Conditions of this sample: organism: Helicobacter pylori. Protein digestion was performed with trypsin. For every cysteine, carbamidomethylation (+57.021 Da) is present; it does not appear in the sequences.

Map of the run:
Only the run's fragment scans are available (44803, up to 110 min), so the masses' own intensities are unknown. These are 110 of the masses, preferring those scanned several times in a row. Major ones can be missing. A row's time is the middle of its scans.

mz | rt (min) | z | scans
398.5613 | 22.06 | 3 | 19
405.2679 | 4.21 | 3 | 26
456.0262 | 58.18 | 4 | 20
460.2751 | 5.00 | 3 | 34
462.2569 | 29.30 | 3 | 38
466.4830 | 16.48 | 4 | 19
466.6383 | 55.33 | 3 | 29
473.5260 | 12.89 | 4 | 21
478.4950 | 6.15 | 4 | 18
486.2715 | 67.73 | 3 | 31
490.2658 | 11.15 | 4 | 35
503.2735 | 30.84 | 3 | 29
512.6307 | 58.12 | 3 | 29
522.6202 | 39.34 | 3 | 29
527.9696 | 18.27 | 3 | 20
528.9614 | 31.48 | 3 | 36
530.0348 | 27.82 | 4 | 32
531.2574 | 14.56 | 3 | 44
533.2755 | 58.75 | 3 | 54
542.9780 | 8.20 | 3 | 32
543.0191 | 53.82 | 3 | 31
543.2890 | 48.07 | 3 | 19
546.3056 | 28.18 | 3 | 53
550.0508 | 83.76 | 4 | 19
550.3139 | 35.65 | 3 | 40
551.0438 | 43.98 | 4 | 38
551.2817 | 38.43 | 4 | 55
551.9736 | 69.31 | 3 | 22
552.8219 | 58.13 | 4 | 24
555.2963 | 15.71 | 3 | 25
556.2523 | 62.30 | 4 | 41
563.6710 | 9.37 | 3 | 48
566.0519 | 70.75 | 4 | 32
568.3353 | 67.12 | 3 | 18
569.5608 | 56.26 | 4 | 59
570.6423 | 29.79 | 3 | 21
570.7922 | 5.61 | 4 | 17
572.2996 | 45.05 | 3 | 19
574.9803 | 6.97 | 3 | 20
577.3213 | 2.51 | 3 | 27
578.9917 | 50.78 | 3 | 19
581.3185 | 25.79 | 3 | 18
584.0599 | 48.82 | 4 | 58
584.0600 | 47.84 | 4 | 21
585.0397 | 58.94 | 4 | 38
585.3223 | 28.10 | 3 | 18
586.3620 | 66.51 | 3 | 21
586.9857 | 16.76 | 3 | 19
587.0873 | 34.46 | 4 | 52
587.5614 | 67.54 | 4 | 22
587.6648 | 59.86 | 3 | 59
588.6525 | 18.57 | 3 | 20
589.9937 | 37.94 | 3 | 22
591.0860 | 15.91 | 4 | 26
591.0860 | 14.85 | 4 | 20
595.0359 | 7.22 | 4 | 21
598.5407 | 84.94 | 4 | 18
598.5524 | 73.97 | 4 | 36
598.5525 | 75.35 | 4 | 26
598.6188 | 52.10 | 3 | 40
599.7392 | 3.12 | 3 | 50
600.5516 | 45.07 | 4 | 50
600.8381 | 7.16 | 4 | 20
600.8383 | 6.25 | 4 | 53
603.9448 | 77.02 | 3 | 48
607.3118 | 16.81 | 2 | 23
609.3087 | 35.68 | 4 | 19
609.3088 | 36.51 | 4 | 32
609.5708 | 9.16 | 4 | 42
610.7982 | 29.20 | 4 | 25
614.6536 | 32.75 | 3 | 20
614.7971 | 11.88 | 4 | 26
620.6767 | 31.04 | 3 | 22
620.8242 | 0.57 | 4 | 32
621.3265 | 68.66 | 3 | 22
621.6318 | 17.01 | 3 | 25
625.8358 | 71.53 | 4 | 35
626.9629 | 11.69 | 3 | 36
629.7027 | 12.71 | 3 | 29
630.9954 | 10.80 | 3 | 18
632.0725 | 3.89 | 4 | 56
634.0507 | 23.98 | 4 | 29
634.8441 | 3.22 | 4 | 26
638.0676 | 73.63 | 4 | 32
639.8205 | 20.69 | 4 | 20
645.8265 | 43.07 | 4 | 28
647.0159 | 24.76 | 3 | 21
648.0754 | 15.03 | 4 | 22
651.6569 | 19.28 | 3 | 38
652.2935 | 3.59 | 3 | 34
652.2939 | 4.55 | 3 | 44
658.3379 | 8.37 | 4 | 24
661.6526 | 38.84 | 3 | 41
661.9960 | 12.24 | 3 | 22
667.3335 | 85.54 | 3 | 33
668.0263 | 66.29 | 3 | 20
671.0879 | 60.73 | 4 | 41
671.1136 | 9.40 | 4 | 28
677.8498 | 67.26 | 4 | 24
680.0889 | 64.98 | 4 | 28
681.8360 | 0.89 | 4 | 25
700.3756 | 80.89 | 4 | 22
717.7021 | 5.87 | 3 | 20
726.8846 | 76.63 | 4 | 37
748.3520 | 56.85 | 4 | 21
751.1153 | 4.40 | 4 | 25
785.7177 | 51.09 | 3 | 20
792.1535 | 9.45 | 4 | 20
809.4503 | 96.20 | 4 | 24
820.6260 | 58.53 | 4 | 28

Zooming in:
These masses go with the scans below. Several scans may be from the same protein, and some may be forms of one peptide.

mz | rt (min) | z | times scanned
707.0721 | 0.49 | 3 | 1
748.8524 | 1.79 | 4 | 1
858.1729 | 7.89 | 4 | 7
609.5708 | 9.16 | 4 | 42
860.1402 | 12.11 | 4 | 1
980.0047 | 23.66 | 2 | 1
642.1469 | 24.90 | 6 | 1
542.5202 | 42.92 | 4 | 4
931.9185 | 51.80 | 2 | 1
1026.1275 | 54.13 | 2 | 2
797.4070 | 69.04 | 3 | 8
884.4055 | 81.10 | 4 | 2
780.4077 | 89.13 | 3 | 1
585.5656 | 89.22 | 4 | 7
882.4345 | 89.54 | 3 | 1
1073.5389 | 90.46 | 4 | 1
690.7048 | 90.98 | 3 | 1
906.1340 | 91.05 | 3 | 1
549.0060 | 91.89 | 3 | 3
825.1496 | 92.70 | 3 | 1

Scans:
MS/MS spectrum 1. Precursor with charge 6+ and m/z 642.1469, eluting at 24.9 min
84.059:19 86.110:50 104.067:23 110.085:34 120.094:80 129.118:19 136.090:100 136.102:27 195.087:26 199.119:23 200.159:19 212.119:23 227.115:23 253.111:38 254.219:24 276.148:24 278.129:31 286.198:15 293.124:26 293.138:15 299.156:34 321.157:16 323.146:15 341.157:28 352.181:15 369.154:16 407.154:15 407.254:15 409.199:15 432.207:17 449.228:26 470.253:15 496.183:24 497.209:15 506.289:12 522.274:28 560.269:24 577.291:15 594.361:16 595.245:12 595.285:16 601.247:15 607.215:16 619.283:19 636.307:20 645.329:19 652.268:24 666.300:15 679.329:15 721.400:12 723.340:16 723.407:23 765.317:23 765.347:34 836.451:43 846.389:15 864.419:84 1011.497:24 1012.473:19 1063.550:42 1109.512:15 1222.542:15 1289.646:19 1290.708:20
Matched peaks: 723.407 y5+; 836.451 y6+; 1063.550 y8+; 1289.646 y10+; 645.329 y10++; 723.340 y18+++; 407.254 b4+; 522.274 b5+; 636.307 b6+; 765.347 b7+; 864.419 b8+; 1011.497 b9+; 1222.542 b21++; 286.198 y2-NH3+; 577.291 y4-NH3+; 619.283 b6-NH3+; 846.389 b8-H2O+; 470.253 internal-ENLI; 496.183 internal-HDNE
Proposed sequence: IGVHDNEVFQTLYYEAMM[Oxidation]TGQNPENLIEQYRK with an M+1 precursor
Reliability: uncertain
Could also be: IGVHDNEVFQTLYYEAM[Oxidation]MTGQNPENLIEQYRK with an M+1 precursor [outside chance]; IGVHDNEVFQTLYYEAM[Oxidation]MTGQN[Deamidated]PENLIEQYRK [outside chance]

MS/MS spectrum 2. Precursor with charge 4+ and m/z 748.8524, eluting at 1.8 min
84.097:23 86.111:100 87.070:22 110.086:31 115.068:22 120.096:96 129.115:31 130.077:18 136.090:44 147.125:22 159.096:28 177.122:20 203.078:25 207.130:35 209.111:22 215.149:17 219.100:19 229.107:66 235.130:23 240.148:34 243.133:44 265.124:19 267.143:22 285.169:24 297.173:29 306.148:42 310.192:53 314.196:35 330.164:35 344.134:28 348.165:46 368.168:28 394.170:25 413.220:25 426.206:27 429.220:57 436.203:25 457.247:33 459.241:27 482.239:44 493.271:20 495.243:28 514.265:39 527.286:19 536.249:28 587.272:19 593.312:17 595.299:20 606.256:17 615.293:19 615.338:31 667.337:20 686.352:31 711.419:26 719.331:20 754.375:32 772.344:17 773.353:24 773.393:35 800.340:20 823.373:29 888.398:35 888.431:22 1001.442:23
Matched peaks: 457.247 y3+; 514.265 y4+; 615.293 y5+; 686.352 y6+; 773.393 y7+; 888.398 y8+; 436.203 y8-NH3++; 667.337 b7-H2O+; 754.375 b8-H2O+
Proposed sequence: GGNIETLSVGNAAVMSFNNDIDSATGFYK
Reliability: uncertain

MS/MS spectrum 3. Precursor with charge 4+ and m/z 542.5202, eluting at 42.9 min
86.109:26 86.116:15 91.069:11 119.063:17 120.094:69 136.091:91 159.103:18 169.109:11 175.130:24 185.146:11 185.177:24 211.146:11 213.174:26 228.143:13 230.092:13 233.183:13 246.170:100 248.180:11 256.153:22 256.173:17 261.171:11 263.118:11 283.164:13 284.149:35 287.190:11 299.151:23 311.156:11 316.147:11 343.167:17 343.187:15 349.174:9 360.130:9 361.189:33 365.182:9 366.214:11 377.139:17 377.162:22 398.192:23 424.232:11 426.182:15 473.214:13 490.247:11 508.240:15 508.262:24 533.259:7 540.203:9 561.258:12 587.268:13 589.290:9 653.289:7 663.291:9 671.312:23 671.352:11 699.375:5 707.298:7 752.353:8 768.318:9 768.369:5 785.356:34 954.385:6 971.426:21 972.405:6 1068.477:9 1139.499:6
Matched peaks: 361.189 y3+; 508.262 y4+; 671.312 y5+; 785.356 y6+; 971.426 y7+; 1068.477 y8+; 1139.499 y9+; 228.143 y2-H2O+; 343.167 y3-H2O+; 490.247 y4-H2O+; 653.289 y5-H2O+; 768.318 y6-NH3+; 954.385 y7-NH3+; 561.258 y9-H2O++
Proposed sequence: LVINDFYYAPWNYFDAR
Reliability: probable

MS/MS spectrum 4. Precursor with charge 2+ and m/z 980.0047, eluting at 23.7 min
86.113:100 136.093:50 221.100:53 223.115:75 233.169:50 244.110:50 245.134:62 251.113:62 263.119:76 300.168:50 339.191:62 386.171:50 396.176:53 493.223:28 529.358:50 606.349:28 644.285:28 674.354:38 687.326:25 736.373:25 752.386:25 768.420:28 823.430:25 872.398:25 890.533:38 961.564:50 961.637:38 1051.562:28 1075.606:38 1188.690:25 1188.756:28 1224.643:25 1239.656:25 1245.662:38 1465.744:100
Matched peaks: 890.533 y7+; 961.564 y8+; 1075.606 y9+; 1188.690 y10+
Proposed sequence: GSVSYGYGLNATFLQLLR
Reliability: probable

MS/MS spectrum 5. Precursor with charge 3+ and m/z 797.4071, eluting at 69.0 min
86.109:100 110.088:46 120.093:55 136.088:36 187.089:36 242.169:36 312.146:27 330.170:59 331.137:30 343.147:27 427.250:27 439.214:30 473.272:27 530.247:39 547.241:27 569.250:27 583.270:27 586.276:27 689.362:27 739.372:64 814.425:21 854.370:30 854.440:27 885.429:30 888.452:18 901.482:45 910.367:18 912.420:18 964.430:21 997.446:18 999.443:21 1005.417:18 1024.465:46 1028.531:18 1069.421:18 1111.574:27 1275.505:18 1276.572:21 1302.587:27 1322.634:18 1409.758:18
Matched peaks: 1028.531 y8+; 1024.465 y17++; 814.425 b7+; 901.482 b8+
Proposed sequence: [Acetyl]-KATFQVPSITCSHCVDKIEK
Reliability: uncertain

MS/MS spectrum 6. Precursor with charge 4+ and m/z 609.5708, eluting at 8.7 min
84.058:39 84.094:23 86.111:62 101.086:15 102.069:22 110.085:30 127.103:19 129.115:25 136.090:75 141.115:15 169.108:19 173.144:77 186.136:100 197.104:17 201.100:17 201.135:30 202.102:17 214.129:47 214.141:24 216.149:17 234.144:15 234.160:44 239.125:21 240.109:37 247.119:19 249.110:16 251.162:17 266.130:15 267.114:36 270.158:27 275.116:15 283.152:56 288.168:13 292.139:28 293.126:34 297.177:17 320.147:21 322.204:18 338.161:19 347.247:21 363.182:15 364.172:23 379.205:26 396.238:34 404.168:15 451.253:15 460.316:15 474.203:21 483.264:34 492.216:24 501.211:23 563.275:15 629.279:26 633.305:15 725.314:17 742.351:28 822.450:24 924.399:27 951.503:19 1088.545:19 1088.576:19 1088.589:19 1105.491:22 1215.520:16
Matched peaks: 234.144 y2+; 460.316 y4+; 822.450 y7+; 951.503 y8+; 1088.576 y9+; 396.238 b4-H2O+; 483.264 b5-H2O+
Proposed sequence: NVSLSIKQYEAIHEAYQILSK with an M+1 precursor
Reliability: uncertain
Could also be: GVSLSIKQYEEIHEAYQILSK [outside chance]; NVSLSIKQ[Deamidated]YEAIHEAYQILSK [outside chance]

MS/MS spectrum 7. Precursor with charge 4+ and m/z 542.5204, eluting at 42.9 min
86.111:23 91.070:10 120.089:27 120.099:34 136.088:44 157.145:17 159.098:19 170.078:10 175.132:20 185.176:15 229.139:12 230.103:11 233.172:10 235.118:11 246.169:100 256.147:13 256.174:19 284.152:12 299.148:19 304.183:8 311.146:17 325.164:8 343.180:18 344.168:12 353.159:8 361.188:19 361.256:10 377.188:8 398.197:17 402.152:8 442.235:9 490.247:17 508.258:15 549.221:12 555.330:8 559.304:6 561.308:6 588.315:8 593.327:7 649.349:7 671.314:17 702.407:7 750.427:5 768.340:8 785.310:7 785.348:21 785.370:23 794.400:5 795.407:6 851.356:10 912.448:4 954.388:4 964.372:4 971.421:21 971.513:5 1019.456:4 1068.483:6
Same precursor as scan 3 and at about the same time. The peaks in common include that scan's y3+, y4+, y5+, y6+, y7+ and y8+.
Matched peaks: 361.188 y3+; 508.258 y4+; 671.314 y5+; 785.348 y6+; 971.421 y7+; 1068.483 y8+; 555.330 b5+; 702.407 b6+; 229.139 y2-NH3+; 343.180 y3-H2O+; 344.168 y3-NH3+; 490.247 y4-H2O+; 768.340 y6-NH3+; 954.388 y7-NH3+; 442.235 internal-VIND
Proposed sequence: LVINDFYYAPWNYFDAR
Reliability: secure

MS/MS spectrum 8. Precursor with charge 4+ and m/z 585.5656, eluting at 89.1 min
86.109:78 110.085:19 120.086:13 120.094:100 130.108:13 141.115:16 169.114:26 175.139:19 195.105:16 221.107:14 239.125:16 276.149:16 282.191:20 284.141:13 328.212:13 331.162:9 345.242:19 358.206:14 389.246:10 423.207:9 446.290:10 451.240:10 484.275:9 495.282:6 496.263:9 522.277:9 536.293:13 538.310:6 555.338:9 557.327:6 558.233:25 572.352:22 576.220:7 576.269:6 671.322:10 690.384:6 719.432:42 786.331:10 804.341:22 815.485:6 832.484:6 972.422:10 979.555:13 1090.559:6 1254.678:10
Matched peaks: 572.352 y5+; 832.484 y7+; 979.555 y8+; 1254.678 y10+; 576.220 b5+; 804.341 b7+; 972.422 b9+; 815.485 y7-NH3+; 1090.559 y9-NH3+; 558.233 b5-H2O+; 671.322 b6-H2O+; 786.331 b7-H2O+
Proposed sequence: HTSYSLDPAIFQFLFNLGIR
Reliability: probable

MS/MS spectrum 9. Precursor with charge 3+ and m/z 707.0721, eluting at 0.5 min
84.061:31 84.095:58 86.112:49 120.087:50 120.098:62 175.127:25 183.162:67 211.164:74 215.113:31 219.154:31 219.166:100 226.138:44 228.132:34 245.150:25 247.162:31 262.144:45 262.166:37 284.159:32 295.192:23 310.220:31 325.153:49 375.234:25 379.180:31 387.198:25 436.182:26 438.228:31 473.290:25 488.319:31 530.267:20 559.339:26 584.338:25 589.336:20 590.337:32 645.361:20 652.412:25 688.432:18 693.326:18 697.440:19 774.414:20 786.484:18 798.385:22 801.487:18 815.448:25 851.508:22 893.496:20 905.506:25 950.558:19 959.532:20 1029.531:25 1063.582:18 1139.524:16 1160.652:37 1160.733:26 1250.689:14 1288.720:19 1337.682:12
Matched peaks: 262.144 y2+; 375.234 y3+; 488.319 y4+; 688.432 y6+; 851.508 y7+; 950.558 y8+; 1160.652 y10+; 530.267 b5+; 959.532 b9+; 786.484 y14-H2O++; 815.448 y15-NH3++; 1250.689 b12-H2O+; 219.154 a2+
Proposed sequence: VFEPGSTIKPIVYSLLLDK
Reliability: probable

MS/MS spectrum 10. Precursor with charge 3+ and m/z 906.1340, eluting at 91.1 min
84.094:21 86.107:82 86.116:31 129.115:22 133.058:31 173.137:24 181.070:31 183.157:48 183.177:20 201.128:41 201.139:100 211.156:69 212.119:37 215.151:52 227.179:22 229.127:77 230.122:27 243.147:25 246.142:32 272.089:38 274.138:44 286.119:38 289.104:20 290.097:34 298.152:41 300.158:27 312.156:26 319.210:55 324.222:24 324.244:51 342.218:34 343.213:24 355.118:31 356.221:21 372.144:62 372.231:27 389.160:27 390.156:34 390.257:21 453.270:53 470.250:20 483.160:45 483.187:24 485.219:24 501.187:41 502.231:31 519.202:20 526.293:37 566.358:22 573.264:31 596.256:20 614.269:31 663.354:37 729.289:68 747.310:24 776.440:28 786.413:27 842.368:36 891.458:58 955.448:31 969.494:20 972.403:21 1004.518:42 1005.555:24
Matched peaks: 319.210 y3+; 663.354 y6+; 776.440 y7+; 891.458 y8+; 1004.518 y9+; 229.127 b2+; 747.310 b6+; 372.231 y4-H2O+; 729.289 b6-H2O+; 842.368 b7-H2O+; 955.448 b8-H2O+; 201.128 a2+; 356.221 internal-LLE; 453.270 internal-PLLE; 502.231 internal-LDLC
Proposed sequence: DIECQTILPLLESSLLDLCLATAK
Reliability: probable

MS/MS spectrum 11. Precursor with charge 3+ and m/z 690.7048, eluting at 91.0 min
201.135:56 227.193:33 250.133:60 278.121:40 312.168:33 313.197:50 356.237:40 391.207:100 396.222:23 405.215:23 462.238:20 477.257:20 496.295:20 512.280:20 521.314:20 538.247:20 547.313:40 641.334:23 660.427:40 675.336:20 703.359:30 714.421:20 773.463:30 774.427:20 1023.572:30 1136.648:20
Matched peaks: 547.313 y5+; 773.463 y7+; 1023.572 y9+; 512.280 y9++; 1136.648 y10+; 278.121 b2+; 391.207 b3+; 703.359 b7+; 774.427 b8+; 675.336 y12-H2O++
Proposed sequence: NYLIAAGACLYSLLESIAK
Reliability: uncertain
Could also be: NYLIAAGACIYSLLESIAK [uncertain]
The I/L forms fit the peaks equally well.

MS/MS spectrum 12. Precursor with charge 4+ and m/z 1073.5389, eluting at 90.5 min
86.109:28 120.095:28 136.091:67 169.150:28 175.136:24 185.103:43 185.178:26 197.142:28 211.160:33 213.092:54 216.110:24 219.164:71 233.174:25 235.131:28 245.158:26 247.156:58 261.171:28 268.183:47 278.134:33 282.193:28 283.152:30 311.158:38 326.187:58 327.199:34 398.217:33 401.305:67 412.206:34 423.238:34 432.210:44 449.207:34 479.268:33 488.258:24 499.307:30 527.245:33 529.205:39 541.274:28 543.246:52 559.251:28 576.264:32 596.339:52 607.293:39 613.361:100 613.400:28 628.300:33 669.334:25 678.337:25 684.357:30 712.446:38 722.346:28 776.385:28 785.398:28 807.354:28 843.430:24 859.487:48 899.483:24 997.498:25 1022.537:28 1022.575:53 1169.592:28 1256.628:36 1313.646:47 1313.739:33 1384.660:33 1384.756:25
Matched peaks: 613.361 y5+; 712.446 y6+; 859.487 y7+; 1022.575 y8+; 1169.592 y9+; 1256.628 y10+; 1313.646 y11+; 1384.756 y12+; 1022.537 b10+; 136.091 y2-NH3++; 499.307 y4-NH3+; 596.339 y5-NH3+; 684.357 b7-NH3+; 327.199 internal-LVN; 628.300 internal-PLAQSM
Proposed sequence: FVLVNAGSYALPLAQSMGYGLDLGCLPVAGSFYFVPDLLR
Reliability: uncertain

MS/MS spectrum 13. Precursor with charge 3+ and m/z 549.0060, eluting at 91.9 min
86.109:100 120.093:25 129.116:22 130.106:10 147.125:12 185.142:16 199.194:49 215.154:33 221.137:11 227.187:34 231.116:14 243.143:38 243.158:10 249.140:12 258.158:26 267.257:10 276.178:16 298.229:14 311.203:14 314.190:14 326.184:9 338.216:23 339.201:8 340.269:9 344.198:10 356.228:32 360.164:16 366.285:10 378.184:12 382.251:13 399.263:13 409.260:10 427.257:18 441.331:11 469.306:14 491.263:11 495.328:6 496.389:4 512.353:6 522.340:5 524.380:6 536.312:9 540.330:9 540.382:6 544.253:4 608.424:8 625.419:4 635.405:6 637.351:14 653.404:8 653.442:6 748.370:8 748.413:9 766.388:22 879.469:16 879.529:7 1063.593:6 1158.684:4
Matched peaks: 536.312 y4+; 637.351 y5+; 766.388 y6+; 879.469 y7+; 1063.593 y9+; 356.228 b3+; 469.306 b4+; 653.442 b6+; 748.370 y6-H2O+; 1158.684 y10-H2O+; 338.216 b3-H2O+; 635.405 b6-H2O+; 625.419 a6+
Proposed sequence: LLELLALLETFIEK
Reliability: secure

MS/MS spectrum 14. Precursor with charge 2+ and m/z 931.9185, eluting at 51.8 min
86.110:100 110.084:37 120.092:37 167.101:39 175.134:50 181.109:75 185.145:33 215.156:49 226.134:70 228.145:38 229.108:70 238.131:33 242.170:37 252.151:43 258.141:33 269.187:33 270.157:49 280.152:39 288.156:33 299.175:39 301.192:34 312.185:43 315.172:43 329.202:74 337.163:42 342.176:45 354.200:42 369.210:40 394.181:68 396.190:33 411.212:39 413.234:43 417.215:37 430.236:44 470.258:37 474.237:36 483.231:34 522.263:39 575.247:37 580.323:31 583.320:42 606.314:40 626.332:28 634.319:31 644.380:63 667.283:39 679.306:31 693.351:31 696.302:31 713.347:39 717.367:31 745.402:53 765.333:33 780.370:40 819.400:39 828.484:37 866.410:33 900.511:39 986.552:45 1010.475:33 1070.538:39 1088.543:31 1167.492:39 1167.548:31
Matched peaks: none
Proposed sequence: no confident match

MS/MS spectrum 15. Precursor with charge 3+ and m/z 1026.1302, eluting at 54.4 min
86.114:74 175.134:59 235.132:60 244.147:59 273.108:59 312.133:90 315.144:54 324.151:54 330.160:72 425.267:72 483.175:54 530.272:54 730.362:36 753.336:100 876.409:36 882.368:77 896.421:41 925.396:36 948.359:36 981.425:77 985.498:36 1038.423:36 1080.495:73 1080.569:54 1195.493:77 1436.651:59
Matched peaks: none
Proposed sequence: none found

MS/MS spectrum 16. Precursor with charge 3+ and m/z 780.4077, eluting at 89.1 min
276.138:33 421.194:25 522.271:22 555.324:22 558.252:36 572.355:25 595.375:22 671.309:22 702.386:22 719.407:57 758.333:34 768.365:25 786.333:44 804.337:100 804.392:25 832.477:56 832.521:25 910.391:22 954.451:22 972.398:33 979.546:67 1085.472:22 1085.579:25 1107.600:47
Same neutral mass as scan 8, at another charge and at about the same time. The peaks in common include that scan's b7+, y5+ and y8+.
Matched peaks: 572.355 y5+; 719.407 y6+; 832.521 y7+; 979.546 y8+; 1107.600 y9+; 804.337 b7+; 972.398 b9+; 1085.472 b10+; 555.324 y5-NH3+; 702.386 y6-NH3+; 558.252 b5-H2O+; 671.309 b6-H2O+; 786.333 b7-H2O+; 954.451 b9-H2O+
Proposed sequence: HTSYSLDPAIFQFLFNLGIR
Reliability: probable

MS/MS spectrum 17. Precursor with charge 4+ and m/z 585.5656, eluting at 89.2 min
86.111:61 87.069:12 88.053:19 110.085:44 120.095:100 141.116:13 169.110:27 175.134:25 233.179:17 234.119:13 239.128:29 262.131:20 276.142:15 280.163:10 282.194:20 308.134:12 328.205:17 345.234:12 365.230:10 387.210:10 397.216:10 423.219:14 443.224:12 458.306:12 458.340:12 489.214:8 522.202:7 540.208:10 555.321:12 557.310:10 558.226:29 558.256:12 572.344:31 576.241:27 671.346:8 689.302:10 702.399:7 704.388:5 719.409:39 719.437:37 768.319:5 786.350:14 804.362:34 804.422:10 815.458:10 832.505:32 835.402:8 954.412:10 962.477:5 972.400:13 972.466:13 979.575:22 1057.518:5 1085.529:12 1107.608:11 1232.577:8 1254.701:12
Same precursor as scan 8 and at about the same time. Shared peaks include that scan's y5+, y8+ and y10+.
Matched peaks: 345.234 y3+; 458.306 y4+; 572.344 y5+; 719.409 y6+; 832.505 y7+; 979.575 y8+; 1107.608 y9+; 1254.701 y10+; 489.214 b4+; 576.241 b5+; 689.302 b6+; 804.362 b7+; 972.466 b9+; 1085.529 b10+; 1232.577 b11+; 328.205 y3-NH3+; 555.321 y5-NH3+; 702.399 y6-NH3+; 815.458 y7-NH3+; 308.134 b3-H2O+; 558.226 b5-H2O+; 786.350 b7-H2O+; 954.412 b9-H2O+; 1057.518 a10+; 557.310 internal-PAIFQ
Proposed sequence: HTSYSLDPAIFQFLFNLGIR
Reliability: secure

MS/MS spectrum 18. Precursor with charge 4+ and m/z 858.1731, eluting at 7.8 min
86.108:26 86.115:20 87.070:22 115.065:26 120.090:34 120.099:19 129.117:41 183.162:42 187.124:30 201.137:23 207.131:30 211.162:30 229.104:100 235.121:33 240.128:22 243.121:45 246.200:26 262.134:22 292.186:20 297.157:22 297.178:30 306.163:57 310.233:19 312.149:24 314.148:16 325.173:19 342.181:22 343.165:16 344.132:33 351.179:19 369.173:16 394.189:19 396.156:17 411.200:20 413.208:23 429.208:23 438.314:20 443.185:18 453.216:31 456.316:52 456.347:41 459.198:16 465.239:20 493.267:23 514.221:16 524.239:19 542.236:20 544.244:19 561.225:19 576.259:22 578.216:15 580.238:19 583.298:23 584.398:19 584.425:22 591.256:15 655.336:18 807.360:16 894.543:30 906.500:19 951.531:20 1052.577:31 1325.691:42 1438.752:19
Matched peaks: 456.316 y4+; 584.425 y5+; 894.543 y7+; 951.531 y8+; 1052.577 y9+; 1325.691 y12+; 1438.752 y13+; 342.181 b4+; 453.216 b5-H2O+
Proposed sequence: GGNIETLSVGNAAVMSFNNDIDSATGFYKPLVK
Reliability: probable

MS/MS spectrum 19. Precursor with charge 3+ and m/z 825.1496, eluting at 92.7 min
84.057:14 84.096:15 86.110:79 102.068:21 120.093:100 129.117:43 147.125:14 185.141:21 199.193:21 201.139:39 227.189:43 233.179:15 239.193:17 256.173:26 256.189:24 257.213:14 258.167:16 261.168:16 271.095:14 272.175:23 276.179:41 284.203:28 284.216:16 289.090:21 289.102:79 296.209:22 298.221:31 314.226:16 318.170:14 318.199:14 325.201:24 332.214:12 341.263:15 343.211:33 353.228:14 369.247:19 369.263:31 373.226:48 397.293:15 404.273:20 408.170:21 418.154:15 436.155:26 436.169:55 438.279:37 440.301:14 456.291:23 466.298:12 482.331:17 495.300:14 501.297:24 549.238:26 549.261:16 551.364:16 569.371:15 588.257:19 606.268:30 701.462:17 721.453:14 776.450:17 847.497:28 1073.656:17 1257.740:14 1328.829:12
Matched peaks: 501.297 y4+; 776.450 y6+; 847.497 y7+; 1073.656 y9+; 1328.829 y12+; 721.453 y13++
Proposed sequence: [Acetyl]-MEFLGLVLSLAAILIAFKKPEK
Reliability: probable

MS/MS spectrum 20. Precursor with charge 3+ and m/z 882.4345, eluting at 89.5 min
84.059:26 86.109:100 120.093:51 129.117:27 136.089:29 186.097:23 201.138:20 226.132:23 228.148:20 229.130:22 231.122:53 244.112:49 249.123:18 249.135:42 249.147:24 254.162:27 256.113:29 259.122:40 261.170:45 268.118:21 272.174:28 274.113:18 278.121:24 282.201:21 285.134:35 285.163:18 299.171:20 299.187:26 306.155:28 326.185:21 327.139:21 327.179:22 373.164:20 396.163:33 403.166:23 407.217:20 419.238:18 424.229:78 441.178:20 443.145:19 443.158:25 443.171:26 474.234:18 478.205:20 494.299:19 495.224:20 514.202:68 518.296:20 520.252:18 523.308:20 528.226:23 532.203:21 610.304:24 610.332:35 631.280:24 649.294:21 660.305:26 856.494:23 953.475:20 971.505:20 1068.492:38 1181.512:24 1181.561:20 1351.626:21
Matched peaks: 424.229 y3+; 523.308 y4+; 610.332 y5+; 953.475 y8+; 1068.492 y9+; 1181.561 y10+; 649.294 b6+; 1351.626 b13+; 532.203 b5-H2O+; 631.280 b6-H2O+; 249.123 a2+
Proposed sequence: EFN[Deamidated]SAVFTGLVQGIIDQSQSVYNK
Reliability: favoured

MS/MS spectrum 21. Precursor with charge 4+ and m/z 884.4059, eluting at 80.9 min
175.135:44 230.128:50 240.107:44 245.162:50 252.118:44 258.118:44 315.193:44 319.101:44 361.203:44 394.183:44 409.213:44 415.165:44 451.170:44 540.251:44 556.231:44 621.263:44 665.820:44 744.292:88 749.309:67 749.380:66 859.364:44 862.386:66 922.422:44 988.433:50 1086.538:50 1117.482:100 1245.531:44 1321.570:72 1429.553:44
Matched peaks: 621.263 y5+; 749.309 y6+; 862.386 y7+; 744.292 b6+; 988.433 b8+; 1117.482 b9+; 1245.531 b10+; 1086.538 y9-NH3+
Proposed sequence: DNETFHLMEQLATQGAEANISMQLIQMEGER
Reliability: uncertain

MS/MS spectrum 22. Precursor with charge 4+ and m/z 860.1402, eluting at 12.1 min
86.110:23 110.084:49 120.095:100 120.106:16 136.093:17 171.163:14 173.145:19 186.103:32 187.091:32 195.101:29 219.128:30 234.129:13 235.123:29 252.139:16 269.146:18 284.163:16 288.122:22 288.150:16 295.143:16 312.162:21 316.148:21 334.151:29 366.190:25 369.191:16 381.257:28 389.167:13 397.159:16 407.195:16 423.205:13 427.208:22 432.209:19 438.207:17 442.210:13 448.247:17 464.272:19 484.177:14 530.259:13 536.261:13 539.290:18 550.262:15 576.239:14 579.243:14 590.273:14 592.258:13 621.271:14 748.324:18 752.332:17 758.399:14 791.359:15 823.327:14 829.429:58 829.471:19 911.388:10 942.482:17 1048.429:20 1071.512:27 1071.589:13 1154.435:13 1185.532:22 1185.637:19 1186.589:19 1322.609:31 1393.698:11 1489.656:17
Matched peaks: none
Proposed sequence: no peptide assigned

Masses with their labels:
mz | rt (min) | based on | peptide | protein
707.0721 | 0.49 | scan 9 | VFEPGSTIKPIVYSLLLDK | Cell division protein FstI (A0A1Q9JAI1)
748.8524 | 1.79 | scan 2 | GGNIETLSVGNAAVMSFNNDIDSATGFYK (uncertain) | vacA, if the peptide is right
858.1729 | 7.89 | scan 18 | GGNIETLSVGNAAVMSFNNDIDSATGFYKPLVK | vacA
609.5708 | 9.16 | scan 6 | NVSLSIKQYEAIHEAYQILSK with an M+1 precursor (only a guess) | a variant or close relative of hopQ, if the peptide is right
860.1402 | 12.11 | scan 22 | not assigned | -
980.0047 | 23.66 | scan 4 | GSVSYGYGLNATFLQLLR | Cell division protein FstI (A0A1Q9JAI1)
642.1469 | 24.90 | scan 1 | IGVHDNEVFQTLYYEAMM[Oxidation]TGQNPENLIEQYRK with an M+1 precursor (modification uncertain) | tig
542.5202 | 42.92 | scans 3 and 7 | LVINDFYYAPWNYFDAR | vacA
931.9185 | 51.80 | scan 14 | not assigned | -
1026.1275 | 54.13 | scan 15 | not assigned | -
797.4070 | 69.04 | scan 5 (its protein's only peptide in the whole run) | [Acetyl]-KATFQVPSITCSHCVDKIEK (uncertain) | HMA domain-containing protein (A0A2A6Z546), if the peptide is right (rests on one peptide)
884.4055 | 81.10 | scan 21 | DNETFHLMEQLATQGAEANISMQLIQMEGER (uncertain) | a variant or close relative of lepB, if the peptide is right
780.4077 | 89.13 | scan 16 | HTSYSLDPAIFQFLFNLGIR | Outer membrane protein (A0ABD4B4A8)
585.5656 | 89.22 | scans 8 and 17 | HTSYSLDPAIFQFLFNLGIR | Outer membrane protein (A0ABD4B4A8)
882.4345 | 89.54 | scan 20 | EFN[Deamidated]SAVFTGLVQGIIDQSQSVYNK (uncertain) | alpA, if the peptide is right
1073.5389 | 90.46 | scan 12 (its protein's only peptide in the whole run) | FVLVNAGSYALPLAQSMGYGLDLGCLPVAGSFYFVPDLLR (uncertain) | mqo, if the peptide is right (rests on one peptide)
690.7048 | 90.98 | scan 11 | NYLIAAGACLYSLLESIAK (I or L uncertain) | a variant or close relative of Glycosyltransferase family 8 protein (A0A7K1P199)
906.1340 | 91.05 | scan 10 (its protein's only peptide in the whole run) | DIECQTILPLLESSLLDLCLATAK | purD (rests on one peptide)
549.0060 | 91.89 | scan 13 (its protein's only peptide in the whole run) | LLELLALLETFIEK | DUF2018 family protein (A0ABD7CBT0) (rests on one peptide)
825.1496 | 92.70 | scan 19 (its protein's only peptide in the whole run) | [Acetyl]-MEFLGLVLSLAAILIAFKKPEK | Dihydroneopterin aldolase (A0AAW8XBE0) (rests on one peptide)

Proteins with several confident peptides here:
- Scans 3, 7 and 18: 2 peptides of Vacuolating cytotoxin autotransporter (vacA, Q9ZHV0). These scans cover residues 603-619 and 684-716 of its 1293 residues. Scan 2 may belong here too.
- Scans 4 and 9: 2 peptides of Cell division protein FstI (BIZ48_02280, A0A1Q9JAI1). These scans cover residues 322-340 and 437-454 of its 615 residues.